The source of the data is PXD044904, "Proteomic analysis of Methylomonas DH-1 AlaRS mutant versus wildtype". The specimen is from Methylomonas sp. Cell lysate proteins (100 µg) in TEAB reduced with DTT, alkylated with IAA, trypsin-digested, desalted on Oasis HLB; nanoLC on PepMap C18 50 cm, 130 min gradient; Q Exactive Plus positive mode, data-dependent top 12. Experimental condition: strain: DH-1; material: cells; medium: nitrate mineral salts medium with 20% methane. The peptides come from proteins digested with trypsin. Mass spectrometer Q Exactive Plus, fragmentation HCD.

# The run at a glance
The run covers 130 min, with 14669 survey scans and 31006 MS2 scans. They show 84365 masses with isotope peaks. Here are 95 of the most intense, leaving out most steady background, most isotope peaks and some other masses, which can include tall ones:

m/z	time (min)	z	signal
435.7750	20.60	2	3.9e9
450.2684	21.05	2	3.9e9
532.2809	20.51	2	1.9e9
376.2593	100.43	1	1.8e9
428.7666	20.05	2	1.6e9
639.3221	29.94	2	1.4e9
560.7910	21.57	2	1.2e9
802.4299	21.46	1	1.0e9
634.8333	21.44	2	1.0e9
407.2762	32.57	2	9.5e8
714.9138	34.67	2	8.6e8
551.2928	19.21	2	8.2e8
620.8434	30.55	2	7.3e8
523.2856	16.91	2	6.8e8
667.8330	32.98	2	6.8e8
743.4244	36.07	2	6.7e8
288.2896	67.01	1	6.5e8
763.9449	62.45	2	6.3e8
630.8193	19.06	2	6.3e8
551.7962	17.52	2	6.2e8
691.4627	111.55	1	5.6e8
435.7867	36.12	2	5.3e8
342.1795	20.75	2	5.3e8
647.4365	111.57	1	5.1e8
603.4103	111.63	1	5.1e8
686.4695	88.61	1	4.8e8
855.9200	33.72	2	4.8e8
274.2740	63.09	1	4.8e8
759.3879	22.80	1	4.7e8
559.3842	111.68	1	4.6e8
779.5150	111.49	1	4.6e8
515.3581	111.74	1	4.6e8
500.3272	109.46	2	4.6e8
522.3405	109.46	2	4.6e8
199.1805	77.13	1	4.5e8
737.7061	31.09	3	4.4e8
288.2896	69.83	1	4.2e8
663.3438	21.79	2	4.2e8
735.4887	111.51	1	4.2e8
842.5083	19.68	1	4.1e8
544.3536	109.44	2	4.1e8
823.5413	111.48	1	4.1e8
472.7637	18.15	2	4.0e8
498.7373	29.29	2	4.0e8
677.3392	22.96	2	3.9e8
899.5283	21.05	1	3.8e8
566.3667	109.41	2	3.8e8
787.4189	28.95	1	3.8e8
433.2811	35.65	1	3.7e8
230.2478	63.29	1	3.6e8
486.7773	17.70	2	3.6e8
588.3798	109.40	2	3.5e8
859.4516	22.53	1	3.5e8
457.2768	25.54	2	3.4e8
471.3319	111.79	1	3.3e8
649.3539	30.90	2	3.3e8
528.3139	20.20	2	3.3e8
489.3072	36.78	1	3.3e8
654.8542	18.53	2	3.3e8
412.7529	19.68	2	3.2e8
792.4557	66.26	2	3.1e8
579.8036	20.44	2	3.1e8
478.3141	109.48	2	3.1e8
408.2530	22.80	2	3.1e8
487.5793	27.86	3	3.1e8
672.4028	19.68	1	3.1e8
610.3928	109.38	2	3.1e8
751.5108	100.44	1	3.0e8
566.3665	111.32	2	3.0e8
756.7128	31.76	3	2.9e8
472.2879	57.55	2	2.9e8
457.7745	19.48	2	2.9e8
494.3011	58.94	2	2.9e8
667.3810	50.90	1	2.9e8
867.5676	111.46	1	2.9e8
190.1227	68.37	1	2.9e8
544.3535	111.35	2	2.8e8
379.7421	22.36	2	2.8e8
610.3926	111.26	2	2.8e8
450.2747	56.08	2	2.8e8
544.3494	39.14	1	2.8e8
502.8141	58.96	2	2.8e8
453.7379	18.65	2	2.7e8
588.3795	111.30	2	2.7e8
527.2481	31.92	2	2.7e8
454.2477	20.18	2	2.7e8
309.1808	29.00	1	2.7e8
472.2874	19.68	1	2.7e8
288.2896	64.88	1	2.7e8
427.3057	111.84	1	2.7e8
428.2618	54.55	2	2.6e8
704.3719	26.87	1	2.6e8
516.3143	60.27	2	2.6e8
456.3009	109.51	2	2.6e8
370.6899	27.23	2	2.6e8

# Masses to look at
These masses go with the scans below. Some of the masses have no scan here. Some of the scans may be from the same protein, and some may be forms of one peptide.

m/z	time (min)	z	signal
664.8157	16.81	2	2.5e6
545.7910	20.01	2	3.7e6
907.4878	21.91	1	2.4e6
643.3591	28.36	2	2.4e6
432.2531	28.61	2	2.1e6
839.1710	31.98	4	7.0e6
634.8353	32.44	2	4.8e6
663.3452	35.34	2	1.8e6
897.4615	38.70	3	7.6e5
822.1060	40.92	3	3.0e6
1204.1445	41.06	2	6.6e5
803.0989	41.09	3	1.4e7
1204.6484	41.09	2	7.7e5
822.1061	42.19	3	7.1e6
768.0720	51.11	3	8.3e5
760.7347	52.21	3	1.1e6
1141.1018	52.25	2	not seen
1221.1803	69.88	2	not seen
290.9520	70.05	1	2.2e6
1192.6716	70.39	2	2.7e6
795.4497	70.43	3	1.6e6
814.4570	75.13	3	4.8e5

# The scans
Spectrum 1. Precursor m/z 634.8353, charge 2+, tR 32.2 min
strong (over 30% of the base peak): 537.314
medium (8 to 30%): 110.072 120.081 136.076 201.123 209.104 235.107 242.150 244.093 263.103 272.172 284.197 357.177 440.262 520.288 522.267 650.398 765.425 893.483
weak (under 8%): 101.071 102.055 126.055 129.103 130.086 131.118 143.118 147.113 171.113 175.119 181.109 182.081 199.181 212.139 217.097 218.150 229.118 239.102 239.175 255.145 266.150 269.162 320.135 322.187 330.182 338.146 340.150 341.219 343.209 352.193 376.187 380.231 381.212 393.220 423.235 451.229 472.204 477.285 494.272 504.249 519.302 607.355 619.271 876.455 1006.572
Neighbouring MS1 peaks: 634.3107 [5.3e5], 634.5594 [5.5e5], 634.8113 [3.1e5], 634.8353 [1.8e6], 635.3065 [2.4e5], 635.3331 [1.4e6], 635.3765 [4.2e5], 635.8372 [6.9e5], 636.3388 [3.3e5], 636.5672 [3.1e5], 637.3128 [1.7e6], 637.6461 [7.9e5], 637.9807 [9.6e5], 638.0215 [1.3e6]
Interpretation: FDLQDIPPAPR
Chance of being right: 99%
Peak labels: y1 (175.119); y2 (272.172); y3 (343.209); y4 (440.262); y5 (537.314); y5 2+ (269.162); y6 (650.398); y7 (765.425); y8 (893.483); y9 (1006.572); b2 (263.103); b3 (376.187); b4 (504.249); b5 (619.271); y2-NH3 (255.145); y4-NH3 (423.235); y5-NH3 (520.288); y8-NH3 (876.455); a2 (235.107); int. DL-CO (201.123); int. DL (229.118); int. LQ (242.150); int. QD (244.093); int. PPA (266.150); int. DLQ (357.177); int. DLQD (472.204); imm. Q (101.071); imm. F (120.081)

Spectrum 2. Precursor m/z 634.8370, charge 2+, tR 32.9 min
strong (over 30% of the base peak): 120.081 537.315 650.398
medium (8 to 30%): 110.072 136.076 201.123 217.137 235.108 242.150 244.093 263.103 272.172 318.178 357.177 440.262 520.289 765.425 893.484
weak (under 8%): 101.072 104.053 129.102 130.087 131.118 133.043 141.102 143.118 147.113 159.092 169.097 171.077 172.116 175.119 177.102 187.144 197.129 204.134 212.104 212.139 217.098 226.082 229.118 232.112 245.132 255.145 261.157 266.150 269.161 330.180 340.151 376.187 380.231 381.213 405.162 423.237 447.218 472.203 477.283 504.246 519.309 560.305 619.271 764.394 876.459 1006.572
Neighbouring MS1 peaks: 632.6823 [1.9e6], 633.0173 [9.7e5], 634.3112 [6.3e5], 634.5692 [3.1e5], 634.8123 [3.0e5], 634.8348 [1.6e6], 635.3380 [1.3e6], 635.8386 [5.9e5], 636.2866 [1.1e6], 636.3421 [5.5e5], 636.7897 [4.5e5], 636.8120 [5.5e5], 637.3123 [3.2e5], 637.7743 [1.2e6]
The same precursor as scan 1. The peaks in common include scan 1's y2, y4, y5, y5 2+, y6, y7, y8 and y9.
Interpretation: FDLQDIPPAPR
Chance of being right: 99%
Peak labels: y1 (175.119); y2 (272.172); y4 (440.262); y5 (537.315); y5 2+ (269.161); y6 (650.398); y7 (765.425); y8 (893.484); y9 (1006.572); b2 (263.103); b3 (376.187); b4 (504.246); b5 (619.271); y2-NH3 (255.145); y4-NH3 (423.237); y5-NH3 (520.289); y8-NH3 (876.459); a2 (235.108); int. PA-CO (141.102); int. PA (169.097); int. DL-CO (201.123); int. DL (229.118); int. LQ (242.150); int. QD (244.093); int. PPA (266.150); int. DLQ (357.177); int. DLQD (472.203); imm. Q (101.072); imm. F (120.081)

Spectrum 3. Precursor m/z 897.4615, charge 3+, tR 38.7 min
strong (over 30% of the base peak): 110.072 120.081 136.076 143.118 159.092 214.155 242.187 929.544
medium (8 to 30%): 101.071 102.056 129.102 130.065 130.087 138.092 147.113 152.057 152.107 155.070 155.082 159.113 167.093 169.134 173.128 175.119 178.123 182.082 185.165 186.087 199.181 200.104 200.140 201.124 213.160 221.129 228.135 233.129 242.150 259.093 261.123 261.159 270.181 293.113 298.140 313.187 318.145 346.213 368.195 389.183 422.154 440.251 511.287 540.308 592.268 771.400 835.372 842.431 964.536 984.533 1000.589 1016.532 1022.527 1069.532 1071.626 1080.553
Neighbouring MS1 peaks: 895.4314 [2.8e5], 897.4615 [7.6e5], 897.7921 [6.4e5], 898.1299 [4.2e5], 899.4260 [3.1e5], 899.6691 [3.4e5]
Interpretation: (+57.02)-IVSTANQANLEYEEAAPSLTSGLVR
Chance of being right: 35%
Peak labels: y1 (175.119); y9 (929.544); y10 (1000.589); y11 (1071.626); b2 (270.181); b7 (771.400); b8 (842.431); b4-H2O (440.251); b5-H2O (511.287); a1 (143.118); a2 (242.187); int. EYE (422.154); imm. Q (101.071); imm. E (102.056); imm. Y (136.076)

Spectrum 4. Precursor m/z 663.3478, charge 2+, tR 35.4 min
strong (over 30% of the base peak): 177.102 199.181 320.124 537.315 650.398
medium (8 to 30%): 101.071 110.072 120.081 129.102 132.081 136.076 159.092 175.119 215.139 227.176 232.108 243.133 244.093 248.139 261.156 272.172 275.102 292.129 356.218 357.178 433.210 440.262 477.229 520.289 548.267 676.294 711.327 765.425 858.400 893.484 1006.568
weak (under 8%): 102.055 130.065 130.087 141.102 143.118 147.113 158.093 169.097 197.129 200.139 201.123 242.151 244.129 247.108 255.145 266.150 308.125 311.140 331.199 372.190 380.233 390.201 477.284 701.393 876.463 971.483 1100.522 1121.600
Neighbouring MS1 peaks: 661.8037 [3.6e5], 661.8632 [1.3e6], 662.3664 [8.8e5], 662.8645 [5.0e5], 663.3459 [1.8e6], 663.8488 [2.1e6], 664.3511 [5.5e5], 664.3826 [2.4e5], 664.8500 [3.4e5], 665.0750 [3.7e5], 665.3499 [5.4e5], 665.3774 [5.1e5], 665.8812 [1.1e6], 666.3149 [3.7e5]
Against scan 2, this peptide measures about 57.02 Da heavier. Recurring here: that scan's y1, y2, y4, y5, y6, y7, y8 and y9. Shifted by that mass: scan 2's b2 to 320.124, b3 to 433.210, b5 to 676.294.
Interpretation: (+57.02)-FDLQDIPPAPR
Chance of being right: 85%
Peak labels: y1 (175.119); y2 (272.172); y4 (440.262); y5 (537.315); y6 (650.398); y7 (765.425); y8 (893.484); y9 (1006.568); y10 (1121.600); b2 (320.124); b3 (433.210); b5 (676.294); y1-NH3 (158.093); y2-NH3 (255.145); y5-NH3 (520.289); y8-NH3 (876.463); a1 (177.102); a2 (292.129); int. PA-CO (141.102); int. PA (169.097); int. LQ (242.151); int. QD (244.093); int. PPA (266.150); int. DLQ (357.178); imm. Q (101.071); imm. F (120.081)

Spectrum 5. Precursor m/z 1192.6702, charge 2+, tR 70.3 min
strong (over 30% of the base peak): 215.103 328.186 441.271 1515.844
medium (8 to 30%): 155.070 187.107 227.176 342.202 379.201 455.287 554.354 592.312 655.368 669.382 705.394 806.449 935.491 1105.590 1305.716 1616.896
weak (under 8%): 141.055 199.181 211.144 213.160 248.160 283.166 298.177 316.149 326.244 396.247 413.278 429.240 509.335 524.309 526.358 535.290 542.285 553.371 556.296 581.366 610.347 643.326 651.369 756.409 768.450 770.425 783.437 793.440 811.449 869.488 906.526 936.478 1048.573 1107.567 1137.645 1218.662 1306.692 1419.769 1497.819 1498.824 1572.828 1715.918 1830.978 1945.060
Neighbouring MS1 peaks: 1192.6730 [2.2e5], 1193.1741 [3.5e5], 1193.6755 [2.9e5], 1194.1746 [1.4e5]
Interpretation: DVLLLDVTPLSLGIETLGGVMTK
Chance of being right: 99%
Peak labels: y2 (248.160); y3 (379.201); y5 (535.290); y6 (592.312); y7 (705.394); y8 (806.449); y9 (935.491); y10 (1048.573); y11 (1105.590); y13 (1305.716); y15 (1515.844); y16 (1616.896); y18 (1830.978); b2 (215.103); b3 (328.186); b4 (441.271); b5 (554.354); b6 (669.382); b7 (768.450); b8 (869.488); y15-H2O (1497.819); y15-NH3 (1498.824); b6-H2O (651.369); a2 (187.107); a4 (413.278); a5 (526.358); int. LL-CO (199.181); int. PL (211.144); int. VL (213.160); int. LL (227.176); int. VTP (298.177); int. DVT (316.149); int. VLL (326.244); int. LLD (342.202); int. LLLD (455.287); int. PLSLGI (581.366)

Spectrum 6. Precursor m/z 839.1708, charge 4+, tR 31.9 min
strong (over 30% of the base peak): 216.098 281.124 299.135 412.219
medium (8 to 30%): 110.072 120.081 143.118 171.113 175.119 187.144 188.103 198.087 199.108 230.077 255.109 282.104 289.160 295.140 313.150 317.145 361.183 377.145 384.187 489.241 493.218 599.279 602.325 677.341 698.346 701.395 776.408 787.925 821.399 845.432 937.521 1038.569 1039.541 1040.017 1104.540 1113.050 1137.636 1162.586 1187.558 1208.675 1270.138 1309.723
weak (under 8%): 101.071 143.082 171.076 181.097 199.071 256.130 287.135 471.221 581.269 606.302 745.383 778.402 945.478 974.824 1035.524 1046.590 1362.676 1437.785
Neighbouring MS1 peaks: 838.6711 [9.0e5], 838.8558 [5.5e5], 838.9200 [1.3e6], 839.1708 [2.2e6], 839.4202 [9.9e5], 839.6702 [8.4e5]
Interpretation: NTTIPTNASQVFSTAEDHQTAVTVHVLQGER with an M+2 precursor
Chance of being right: 99%
Peak labels: y1 (175.119); y3 (361.183); y3 2+ (181.097); y4 (489.241); y5 (602.325); y6 (701.395); y8 (937.521); y9 (1038.569); y10 (1137.636); y11 (1208.675); y12 (1309.723); y13 (1437.785); y14 2+ (787.925); y15 2+ (845.432); y17 2+ (945.478); y20 2+ (1113.050); y21 2+ (1162.586); y23 2+ (1270.138); y25 2+ (1362.676); y27 3+ (974.824); b2 (216.098); b3 (317.145); y2-NH3 (287.135); y20-NH3 2+ (1104.540); b2-H2O (198.087); b2-NH3 (199.071); b3-H2O (299.135); b4-H2O (412.219); a2 (188.103); int. AV-CO (143.118); int. AV (171.113); int. PT (199.108); int. PTN-H2O (295.140); int. PTN (313.150); int. PTNA (384.187); int. PTNAS (471.221); int. PTNASQ (599.279); imm. Q (101.071); imm. H (110.072); imm. F (120.081)

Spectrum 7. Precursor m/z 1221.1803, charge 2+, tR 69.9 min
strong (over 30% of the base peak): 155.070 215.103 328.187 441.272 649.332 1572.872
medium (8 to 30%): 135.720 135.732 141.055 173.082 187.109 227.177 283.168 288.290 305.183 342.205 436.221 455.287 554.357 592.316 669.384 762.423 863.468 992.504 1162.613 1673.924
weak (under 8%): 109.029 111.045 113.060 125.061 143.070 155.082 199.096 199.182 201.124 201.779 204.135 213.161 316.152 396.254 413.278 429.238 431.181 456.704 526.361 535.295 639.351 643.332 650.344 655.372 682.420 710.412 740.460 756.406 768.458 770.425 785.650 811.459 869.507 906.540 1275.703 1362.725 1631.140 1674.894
Interpretation: not identified

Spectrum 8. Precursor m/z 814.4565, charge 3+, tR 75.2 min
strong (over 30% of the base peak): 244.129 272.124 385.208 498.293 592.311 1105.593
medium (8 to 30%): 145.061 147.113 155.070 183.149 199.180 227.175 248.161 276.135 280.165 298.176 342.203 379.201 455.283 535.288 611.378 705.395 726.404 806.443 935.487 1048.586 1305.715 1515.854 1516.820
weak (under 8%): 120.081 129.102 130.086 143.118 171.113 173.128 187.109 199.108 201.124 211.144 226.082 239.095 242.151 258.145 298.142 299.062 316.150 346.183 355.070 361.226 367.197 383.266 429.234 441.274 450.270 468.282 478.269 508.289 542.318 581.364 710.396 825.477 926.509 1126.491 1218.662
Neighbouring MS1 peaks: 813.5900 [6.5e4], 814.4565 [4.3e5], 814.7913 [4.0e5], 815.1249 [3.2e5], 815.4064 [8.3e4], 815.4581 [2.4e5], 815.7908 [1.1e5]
Against scan 5, this peptide measures about 57.02 Da heavier. Recurring here: scan 5's y5, y6, y7, y8, y9, y11, y13 and y15. Shifted by that mass: scan 5's b2 to 272.124, b3 to 385.208, b4 to 498.293, b5 to 611.378, b6 to 726.404.
Interpretation: (+57.02)-DVLLLDVTPLSLGIETLGGVMTK
Chance of being right: 70%
Peak labels: y1 (147.113); y2 (248.161); y3 (379.201); y4 (478.269); y5 (535.288); y6 (592.311); y7 (705.395); y8 (806.443); y9 (935.487); y11 (1105.593); y13 (1305.715); y15 (1515.854); b2 (272.124); b3 (385.208); b4 (498.293); b5 (611.378); b6 (726.404); b7 (825.477); b8 (926.509); y1-H2O (129.102); y1-NH3 (130.086); b3-H2O (367.197); a1 (145.061); a2 (244.129); int. LG-CO (143.118); int. LG (171.113); int. VT-CO (173.128); int. PL-CO (183.149); int. TP (199.108); int. LL-CO (199.180); int. VT (201.124); int. PL (211.144); int. LL (227.175); int. SLG (258.145); int. VTP-H2O (280.165); int. DVT-H2O (298.142); int. VTP (298.176); int. DVT (316.150); int. LLD (342.203); int. LDVT (429.234); int. LLDV (441.274); int. LLLD (455.283); int. PLSLG (468.282); int. PLSLGI (581.364)

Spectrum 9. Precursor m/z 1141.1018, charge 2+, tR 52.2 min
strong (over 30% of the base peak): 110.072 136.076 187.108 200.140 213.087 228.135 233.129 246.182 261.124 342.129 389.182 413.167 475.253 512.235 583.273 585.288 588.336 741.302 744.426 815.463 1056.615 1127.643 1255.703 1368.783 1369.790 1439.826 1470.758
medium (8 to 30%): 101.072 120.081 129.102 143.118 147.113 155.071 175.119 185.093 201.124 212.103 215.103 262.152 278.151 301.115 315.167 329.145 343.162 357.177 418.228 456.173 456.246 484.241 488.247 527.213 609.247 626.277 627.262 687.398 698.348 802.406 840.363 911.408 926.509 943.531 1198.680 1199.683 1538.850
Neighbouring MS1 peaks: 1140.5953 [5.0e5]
Interpretation: DVNPDEAVALGAAIQAGVLGGDVK with an M+2 precursor
Chance of being right: 99%
Peak labels: y1 (147.113); y2 (246.182); y4 (418.228); y5 (475.253); y6 (588.336); y7 (687.398); y8 (744.426); y9 (815.463); y10 (943.531); y11 (1056.615); y12 (1127.643); y13 (1198.680); y14 (1255.703); y15 (1368.783); y16 (1439.826); b2 (215.103); b3 (329.145); b7 (741.302); b8 (840.363); b9 (911.408); y1-H2O (129.102); y10-NH3 (926.509); a2 (187.108); int. AGV (228.135); int. PDE (342.129); int. LGGD (343.162); int. PDEA (413.167); int. NPDE (456.173); int. PDEAV (512.235); int. PDEAVA (583.273); imm. Q (101.072); y13 isotope (1199.683); y15 isotope (1369.790)

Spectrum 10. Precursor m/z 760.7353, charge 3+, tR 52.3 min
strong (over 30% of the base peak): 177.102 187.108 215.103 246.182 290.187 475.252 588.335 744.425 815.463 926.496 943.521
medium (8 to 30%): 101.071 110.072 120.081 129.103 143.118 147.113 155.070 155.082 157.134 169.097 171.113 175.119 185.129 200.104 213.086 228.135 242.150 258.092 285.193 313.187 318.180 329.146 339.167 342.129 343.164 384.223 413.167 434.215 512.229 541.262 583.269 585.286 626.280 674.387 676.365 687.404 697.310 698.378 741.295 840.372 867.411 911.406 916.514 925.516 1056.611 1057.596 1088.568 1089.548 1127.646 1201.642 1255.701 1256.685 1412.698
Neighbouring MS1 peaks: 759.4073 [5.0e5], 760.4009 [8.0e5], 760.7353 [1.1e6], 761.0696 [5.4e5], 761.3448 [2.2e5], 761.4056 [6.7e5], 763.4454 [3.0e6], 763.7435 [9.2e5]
Interpretation: DVNPDEAVALGAAIQAGVLGGDVK with an M+1 precursor
Chance of being right: 99%
Peak labels: y1 (147.113); y2 (246.182); y5 (475.252); y6 (588.335); y7 (687.404); y8 (744.425); y9 (815.463); y10 (943.521); y11 (1056.611); y12 (1127.646); y14 (1255.701); b2 (215.103); b3 (329.146); b8 (840.372); b9 (911.406); y1-H2O (129.103); y10-H2O (925.516); y10-NH3 (926.496); a2 (187.108); int. AV-CO (143.118); int. AL-CO (157.134); int. AV (171.113); int. AL (185.129); int. QA (200.104); int. PD (213.086); int. AGV (228.135); int. IQ (242.150); int. AIQ (313.187); int. PDE (342.129); int. LGGD (343.164); int. AAIQ (384.223); int. PDEA (413.167); int. PDEAVA (583.269); imm. Q (101.071)

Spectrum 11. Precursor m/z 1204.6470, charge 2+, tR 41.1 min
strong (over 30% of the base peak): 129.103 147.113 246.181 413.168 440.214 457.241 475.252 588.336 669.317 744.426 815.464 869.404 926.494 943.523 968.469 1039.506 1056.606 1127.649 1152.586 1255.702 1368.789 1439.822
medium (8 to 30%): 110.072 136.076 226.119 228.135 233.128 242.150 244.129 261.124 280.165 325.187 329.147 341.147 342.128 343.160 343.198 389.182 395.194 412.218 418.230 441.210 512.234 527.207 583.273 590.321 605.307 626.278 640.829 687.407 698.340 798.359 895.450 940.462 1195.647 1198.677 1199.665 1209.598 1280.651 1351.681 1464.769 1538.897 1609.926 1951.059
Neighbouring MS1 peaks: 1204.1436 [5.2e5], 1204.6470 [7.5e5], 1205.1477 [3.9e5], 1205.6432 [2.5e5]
Interpretation: KDVNPDEAVALGAAIQAGVLGGDVK with an M+1 precursor
Chance of being right: 99%
Peak labels: y1 (147.113); y2 (246.181); y4 (418.230); y5 (475.252); y6 (588.336); y7 (687.407); y8 (744.426); y9 (815.464); y10 (943.523); y11 (1056.606); y12 (1127.649); y13 (1198.677); y14 (1255.702); y15 (1368.789); y16 (1439.822); y17 (1538.897); y18 (1609.926); y21 (1951.059); b2 (244.129); b3 (343.198); b4 (457.241); b6 (669.317); b7 (798.359); b8 (869.404); b9 (968.469); b10 (1039.506); b11 (1152.586); b12 2+ (605.307); b13 (1280.651); b13 2+ (640.829); b14 (1351.681); b15 (1464.769); y1-H2O (129.103); y10-NH3 (926.494); b2-H2O (226.119); b3-H2O (325.187); b4-NH3 (440.214); int. AGV (228.135); int. IQ (242.150); int. DVN (329.147); int. PDE (342.128); int. LGGD (343.160); int. PDEA (413.168); int. PDEAV (512.234); int. PDEAVA (583.273)

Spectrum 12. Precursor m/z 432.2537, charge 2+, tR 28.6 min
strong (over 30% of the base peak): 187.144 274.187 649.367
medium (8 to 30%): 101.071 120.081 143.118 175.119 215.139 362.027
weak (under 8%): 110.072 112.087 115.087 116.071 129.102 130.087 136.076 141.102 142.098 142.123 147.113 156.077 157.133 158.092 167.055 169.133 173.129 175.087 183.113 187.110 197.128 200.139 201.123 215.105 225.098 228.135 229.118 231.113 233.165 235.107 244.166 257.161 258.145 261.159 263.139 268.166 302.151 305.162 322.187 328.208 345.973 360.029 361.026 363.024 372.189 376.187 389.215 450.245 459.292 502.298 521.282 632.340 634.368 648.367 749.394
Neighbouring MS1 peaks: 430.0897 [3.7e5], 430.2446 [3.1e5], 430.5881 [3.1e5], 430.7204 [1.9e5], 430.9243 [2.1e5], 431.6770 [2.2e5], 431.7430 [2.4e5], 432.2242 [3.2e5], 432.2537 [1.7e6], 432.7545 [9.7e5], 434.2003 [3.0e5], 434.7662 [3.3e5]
Interpretation: TIFLDVR
Chance of being right: 99%
Peak labels: y1 (175.119); y2 (274.187); y3 (389.215); y4 (502.298); y5 (649.367); b2 (215.139); y1-NH3 (158.092); y2-NH3 (257.161); y3-NH3 (372.189); y5-NH3 (632.340); b2-H2O (197.128); a2 (187.144); int. LD-CO (201.123); int. LD (229.118); int. IF-CO (233.165); int. IF (261.159); int. FLD (376.187); imm. R-NH3 (112.087); imm. F (120.081)

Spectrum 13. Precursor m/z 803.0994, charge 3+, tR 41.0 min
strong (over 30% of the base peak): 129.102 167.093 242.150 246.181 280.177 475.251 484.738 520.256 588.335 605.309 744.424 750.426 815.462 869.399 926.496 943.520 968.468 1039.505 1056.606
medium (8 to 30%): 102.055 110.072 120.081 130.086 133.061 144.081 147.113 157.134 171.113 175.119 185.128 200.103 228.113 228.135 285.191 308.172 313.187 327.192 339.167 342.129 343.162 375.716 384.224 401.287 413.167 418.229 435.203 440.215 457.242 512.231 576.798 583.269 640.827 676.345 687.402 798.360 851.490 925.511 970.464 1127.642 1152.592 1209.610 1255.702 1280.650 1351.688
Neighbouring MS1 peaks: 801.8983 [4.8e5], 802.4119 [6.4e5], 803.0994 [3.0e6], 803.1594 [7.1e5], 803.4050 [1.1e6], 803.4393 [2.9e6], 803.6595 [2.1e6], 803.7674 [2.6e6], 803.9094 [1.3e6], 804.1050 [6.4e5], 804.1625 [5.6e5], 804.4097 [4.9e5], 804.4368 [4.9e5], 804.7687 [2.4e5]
Interpretation: KDVNPDEAVALGAAIQAGVLGGDVK
Chance of being right: 99%
Peak labels: y1 (147.113); y2 (246.181); y4 (418.229); y5 (475.251); y6 (588.335); y7 (687.402); y8 (744.424); y9 (815.462); y10 (943.520); y11 (1056.606); y12 (1127.642); y14 (1255.702); b4 (457.242); b7 (798.360); b8 (869.399); b8 2+ (435.203); b9 (968.468); b9 2+ (484.738); b10 (1039.505); b10 2+ (520.256); b11 (1152.592); b11 2+ (576.798); b12 (1209.610); b12 2+ (605.309); b13 (1280.650); b13 2+ (640.827); b14 (1351.688); b14 2+ (676.345); y1-H2O (129.102); y1-NH3 (130.086); y10-H2O (925.511); y10-NH3 (926.496); b4-NH3 (440.215); int. AL-CO (157.134); int. AV (171.113); int. AL (185.128); int. QA (200.103); int. AGV (228.135); int. IQ (242.150); int. AIQ (313.187); int. PDE (342.129); int. LGGD (343.162); int. AAIQ (384.224); int. PDEA (413.167); int. PDEAV (512.231); int. PDEAVA (583.269); imm. E (102.055)

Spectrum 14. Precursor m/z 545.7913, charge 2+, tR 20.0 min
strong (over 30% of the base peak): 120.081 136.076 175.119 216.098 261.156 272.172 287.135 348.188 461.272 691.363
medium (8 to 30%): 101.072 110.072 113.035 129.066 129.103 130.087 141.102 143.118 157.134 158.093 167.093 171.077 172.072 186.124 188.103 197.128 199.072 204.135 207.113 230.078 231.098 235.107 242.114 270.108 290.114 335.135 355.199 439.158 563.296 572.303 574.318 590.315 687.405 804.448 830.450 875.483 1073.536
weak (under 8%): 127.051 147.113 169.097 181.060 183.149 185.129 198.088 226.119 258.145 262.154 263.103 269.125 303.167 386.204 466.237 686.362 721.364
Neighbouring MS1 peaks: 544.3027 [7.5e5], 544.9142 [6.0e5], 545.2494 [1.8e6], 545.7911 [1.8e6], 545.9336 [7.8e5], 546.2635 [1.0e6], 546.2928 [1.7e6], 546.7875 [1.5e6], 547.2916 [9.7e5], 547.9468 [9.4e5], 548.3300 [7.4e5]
Interpretation: no peptide assigned

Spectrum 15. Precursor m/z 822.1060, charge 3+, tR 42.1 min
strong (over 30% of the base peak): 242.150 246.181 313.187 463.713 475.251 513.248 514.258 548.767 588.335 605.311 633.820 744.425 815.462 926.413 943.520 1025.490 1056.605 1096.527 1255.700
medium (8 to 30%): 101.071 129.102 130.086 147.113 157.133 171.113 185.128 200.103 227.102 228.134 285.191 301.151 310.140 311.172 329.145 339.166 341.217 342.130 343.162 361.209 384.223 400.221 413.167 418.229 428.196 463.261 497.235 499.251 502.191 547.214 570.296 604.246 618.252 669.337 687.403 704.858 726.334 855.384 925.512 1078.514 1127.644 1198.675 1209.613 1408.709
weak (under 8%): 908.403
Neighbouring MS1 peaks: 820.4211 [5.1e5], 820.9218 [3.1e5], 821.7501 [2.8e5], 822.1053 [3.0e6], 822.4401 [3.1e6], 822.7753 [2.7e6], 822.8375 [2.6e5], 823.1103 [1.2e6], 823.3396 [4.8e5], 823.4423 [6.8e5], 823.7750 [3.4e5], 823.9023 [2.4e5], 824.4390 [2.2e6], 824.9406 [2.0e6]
Relative to scan 13, the neutral mass is about 57.02 Da heavier. Shared peaks include that scan's y6, y7, y8, y9, y10, y11, y12 and y14. Shifted by that mass, divided by the ion's charge: scan 13's b4 to 514.258, b7 to 855.384, b8 to 926.413, b8 2+ to 463.713, b9 to 1025.490.
Interpretation: (+57.02)-KDVNPDEAVALGAAIQAGVLGGDVK
Chance of being right: 70%
Peak labels: y1 (147.113); y2 (246.181); y3 (361.209); y4 (418.229); y5 (475.251); y6 (588.335); y7 (687.403); y8 (744.425); y9 (815.462); y10 (943.520); y11 (1056.605); y12 (1127.644); y13 (1198.675); y14 (1255.700); b2 (301.151); b3 (400.221); b4 (514.258); b7 (855.384); b7 2+ (428.196); b8 (926.413); b8 2+ (463.713); b9 (1025.490); b9 2+ (513.248); b10 (1096.527); b10 2+ (548.767); b11 (1209.613); b11 2+ (605.311); b12 2+ (633.820); b13 2+ (669.337); b14 (1408.709); b14 2+ (704.858); y1-H2O (129.102); y1-NH3 (130.086); y10-H2O (925.512); y10-H2O 2+ (463.261); b4-NH3 (497.235); b8-H2O (908.403); b10-H2O (1078.514); int. AL-CO (157.133); int. AV (171.113); int. AL (185.128); int. QA (200.103); int. AGV (228.134); int. IQ (242.150); int. VNP (311.172); int. AIQ (313.187); int. DVN (329.145); int. VALG (341.217); int. PDE (342.130); int. LGGD (343.162); int. AAIQ (384.223); int. PDEA (413.167); imm. Q (101.071)

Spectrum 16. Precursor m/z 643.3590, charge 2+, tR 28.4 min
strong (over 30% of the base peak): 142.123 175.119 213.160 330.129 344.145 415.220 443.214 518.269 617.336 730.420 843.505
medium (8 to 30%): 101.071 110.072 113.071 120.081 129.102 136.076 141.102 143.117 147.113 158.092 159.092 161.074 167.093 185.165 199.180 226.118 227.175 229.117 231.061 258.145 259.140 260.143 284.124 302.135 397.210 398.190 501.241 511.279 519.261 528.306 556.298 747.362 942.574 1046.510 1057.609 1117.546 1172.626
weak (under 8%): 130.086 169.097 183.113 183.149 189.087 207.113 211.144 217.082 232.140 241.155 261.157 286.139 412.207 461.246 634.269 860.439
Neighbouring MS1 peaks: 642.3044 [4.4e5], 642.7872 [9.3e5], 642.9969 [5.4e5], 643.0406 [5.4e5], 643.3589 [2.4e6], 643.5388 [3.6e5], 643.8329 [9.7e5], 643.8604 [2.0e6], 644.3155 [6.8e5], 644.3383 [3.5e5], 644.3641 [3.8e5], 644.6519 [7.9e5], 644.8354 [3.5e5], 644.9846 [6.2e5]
Interpretation: IN(+0.98)DVILVGGQTR
Chance of being right: 99%
Peak labels: y1 (175.119); y4 (461.246); y5 (518.269); y6 (617.336); y7 (730.420); y8 (843.505); y9 (942.574); y10 (1057.609); y11 (1172.626); b2 (229.117); b3 (344.145); b4 (443.214); b5 (556.298); y1-NH3 (158.092); y2-NH3 (259.140); y5-NH3 (501.241); a4 (415.220); a5 (528.306); int. VI-CO (185.165); int. IL-CO (199.180); int. VI (213.160); int. IL (227.175); int. N(+0.98)D (231.061); int. N(+0.98)DV (330.129); imm. Q (101.071)

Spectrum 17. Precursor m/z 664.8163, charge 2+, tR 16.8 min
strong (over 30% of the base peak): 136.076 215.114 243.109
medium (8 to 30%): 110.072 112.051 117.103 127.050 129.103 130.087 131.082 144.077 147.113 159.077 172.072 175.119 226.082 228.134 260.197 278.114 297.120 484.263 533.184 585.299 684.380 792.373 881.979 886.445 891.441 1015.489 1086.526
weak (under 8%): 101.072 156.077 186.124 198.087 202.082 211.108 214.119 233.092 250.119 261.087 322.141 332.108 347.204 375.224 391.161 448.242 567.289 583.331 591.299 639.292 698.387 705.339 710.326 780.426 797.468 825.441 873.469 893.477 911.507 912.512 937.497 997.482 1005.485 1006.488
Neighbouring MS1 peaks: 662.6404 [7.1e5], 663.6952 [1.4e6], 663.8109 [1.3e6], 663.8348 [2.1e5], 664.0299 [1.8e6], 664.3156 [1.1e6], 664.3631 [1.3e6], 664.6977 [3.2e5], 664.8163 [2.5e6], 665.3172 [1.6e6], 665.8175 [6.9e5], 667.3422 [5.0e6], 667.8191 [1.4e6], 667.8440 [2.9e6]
Interpretation: (+57.02)-NAAEGMIHATEK
Chance of being right: 80%
Peak labels: y1 (147.113); y4 (448.242); y5 (585.299); y6 (698.387); y8 (886.445); y9 (1015.489); y10 (1086.526); b1 (172.072); b2 (243.109); y1-H2O (129.103); y1-NH3 (130.087); y5-H2O (567.289); y9-H2O (997.482); b2-NH3 (226.082); b3-NH3 (297.120); a1 (144.077); a2 (215.114); imm. H (110.072)

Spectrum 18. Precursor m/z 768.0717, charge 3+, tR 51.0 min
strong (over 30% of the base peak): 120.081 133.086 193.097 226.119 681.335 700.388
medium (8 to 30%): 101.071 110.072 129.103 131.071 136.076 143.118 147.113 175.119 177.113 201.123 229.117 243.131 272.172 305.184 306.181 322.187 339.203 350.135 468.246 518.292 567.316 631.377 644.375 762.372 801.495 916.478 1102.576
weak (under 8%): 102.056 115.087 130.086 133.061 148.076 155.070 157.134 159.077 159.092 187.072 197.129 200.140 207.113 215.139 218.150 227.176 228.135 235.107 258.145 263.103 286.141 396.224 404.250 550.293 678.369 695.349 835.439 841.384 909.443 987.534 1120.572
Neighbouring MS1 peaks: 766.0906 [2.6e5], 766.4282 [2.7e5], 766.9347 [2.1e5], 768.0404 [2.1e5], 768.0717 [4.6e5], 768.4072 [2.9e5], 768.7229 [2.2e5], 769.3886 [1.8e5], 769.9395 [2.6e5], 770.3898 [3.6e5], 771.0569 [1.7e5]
Interpretation: GIPQIEVSFDIDAN(+0.98)GILNVSAK with an M+1 precursor
Chance of being right: 90%
Peak labels: y1 (147.113); y2 (218.150); y3 (305.184); y4 (404.250); y5 (518.292); y6 (631.377); y11 (1102.576); b4 (396.224); y1-H2O (129.103); y1-NH3 (130.086); y2-H2O (200.140); y2-NH3 (201.123); a2 (143.118); imm. Q (101.071); imm. E (102.056); imm. F (120.081)

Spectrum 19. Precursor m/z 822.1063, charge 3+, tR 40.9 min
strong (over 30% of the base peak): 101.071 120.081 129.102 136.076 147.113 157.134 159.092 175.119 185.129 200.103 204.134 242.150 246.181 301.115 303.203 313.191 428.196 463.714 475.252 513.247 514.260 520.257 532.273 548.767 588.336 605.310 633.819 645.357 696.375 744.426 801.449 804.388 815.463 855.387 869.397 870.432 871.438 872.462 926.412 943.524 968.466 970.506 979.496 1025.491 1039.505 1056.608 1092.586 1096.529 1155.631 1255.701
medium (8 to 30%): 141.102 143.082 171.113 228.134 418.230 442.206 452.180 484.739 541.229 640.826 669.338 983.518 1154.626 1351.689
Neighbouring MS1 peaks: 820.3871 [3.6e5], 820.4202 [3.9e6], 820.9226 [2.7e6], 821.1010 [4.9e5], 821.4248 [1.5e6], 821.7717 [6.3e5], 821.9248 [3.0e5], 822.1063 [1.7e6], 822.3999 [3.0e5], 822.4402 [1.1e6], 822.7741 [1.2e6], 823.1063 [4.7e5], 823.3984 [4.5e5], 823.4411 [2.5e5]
Relative to scan 13, the neutral mass is about 57.02 Da heavier. Recurring here: scan 13's y4, y5, y6, y8, y9, y10, y11 and y14. Shifted by that mass, divided by the ion's charge: scan 13's b4 to 514.260, b7 to 855.387, b8 2+ to 463.714, b9 to 1025.491, b9 2+ to 513.247.
Interpretation: (+57.02)-KDVNPDEAVALGAAIQAGVLGGDVK
Chance of being right: 65%
Close rivals: KD(+57.02)VNPDEAVALGAAIQAGVLGGDVK (confidence 5%)
Same sequence; the site is what is uncertain.
Peak labels, assuming the first: y1 (147.113); y2 (246.181); y4 (418.230); y5 (475.252); y6 (588.336); y8 (744.426); y9 (815.463); y10 (943.524); y11 (1056.608); y14 (1255.701); b4 (514.260); b7 (855.387); b7 2+ (428.196); b8 2+ (463.714); b9 (1025.491); b9 2+ (513.247); b10 (1096.529); b10 2+ (548.767); b11 2+ (605.310); b12 2+ (633.819); b13 2+ (669.338); y1-H2O (129.102); int. GAA (200.103); int. AGV (228.134); int. AVA (242.150); imm. Q (101.071)

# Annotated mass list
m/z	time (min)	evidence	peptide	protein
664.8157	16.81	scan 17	(+57.02)-NAAEGMIHATEK (uncertain)	dnaK, if the peptide is right
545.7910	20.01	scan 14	unknown	-
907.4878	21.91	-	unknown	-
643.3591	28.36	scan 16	IN(+0.98)DVILVGGQTR	dnaK
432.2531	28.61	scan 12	TIFLDVR	Conjugal transfer protein TraT (A0AA91DDB4)
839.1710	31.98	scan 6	NTTIPTNASQVFSTAEDHQTAVTVHVLQGER with an M+2 precursor	dnaK
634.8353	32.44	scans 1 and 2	FDLQDIPPAPR	dnaK
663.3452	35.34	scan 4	(+57.02)-FDLQDIPPAPR	dnaK
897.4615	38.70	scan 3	(+57.02)-IVSTANQANLEYEEAAPSLTSGLVR (only a guess)	Conjugal transfer protein TraT (A0AA91DDB4), if the peptide is right
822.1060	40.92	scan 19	(+57.02)-KDVNPDEAVALGAAIQAGVLGGDVK (uncertain)	dnaK, if the peptide is right
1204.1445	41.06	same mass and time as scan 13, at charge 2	KDVNPDEAVALGAAIQAGVLGGDVK	dnaK
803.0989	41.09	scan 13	KDVNPDEAVALGAAIQAGVLGGDVK	dnaK
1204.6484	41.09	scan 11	KDVNPDEAVALGAAIQAGVLGGDVK with an M+1 precursor	dnaK
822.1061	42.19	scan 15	(+57.02)-KDVNPDEAVALGAAIQAGVLGGDVK (uncertain)	dnaK, if the peptide is right
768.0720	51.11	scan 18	GIPQIEVSFDIDAN(+0.98)GILNVSAK with an M+1 precursor	dnaK
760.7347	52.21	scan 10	DVNPDEAVALGAAIQAGVLGGDVK with an M+1 precursor	dnaK
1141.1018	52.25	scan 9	DVNPDEAVALGAAIQAGVLGGDVK with an M+2 precursor	dnaK
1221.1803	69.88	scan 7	unknown	-
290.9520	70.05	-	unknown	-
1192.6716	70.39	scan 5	DVLLLDVTPLSLGIETLGGVMTK	dnaK
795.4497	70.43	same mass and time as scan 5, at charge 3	DVLLLDVTPLSLGIETLGGVMTK	dnaK
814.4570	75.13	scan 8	(+57.02)-DVLLLDVTPLSLGIETLGGVMTK (uncertain)	dnaK, if the peptide is right

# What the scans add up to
- Scans 1, 2, 4, 5, 6, 9, 10, 11, 13, 16 and 18: 7 peptides of Chaperone protein DnaK (dnaK, A0A291ILQ2, Methylomonas koyamae). These scans cover residues 334-345, 363-410, 415-445 and 457-489 of its 645 residues. Scans 8, 15, 17 and 19 may belong here too.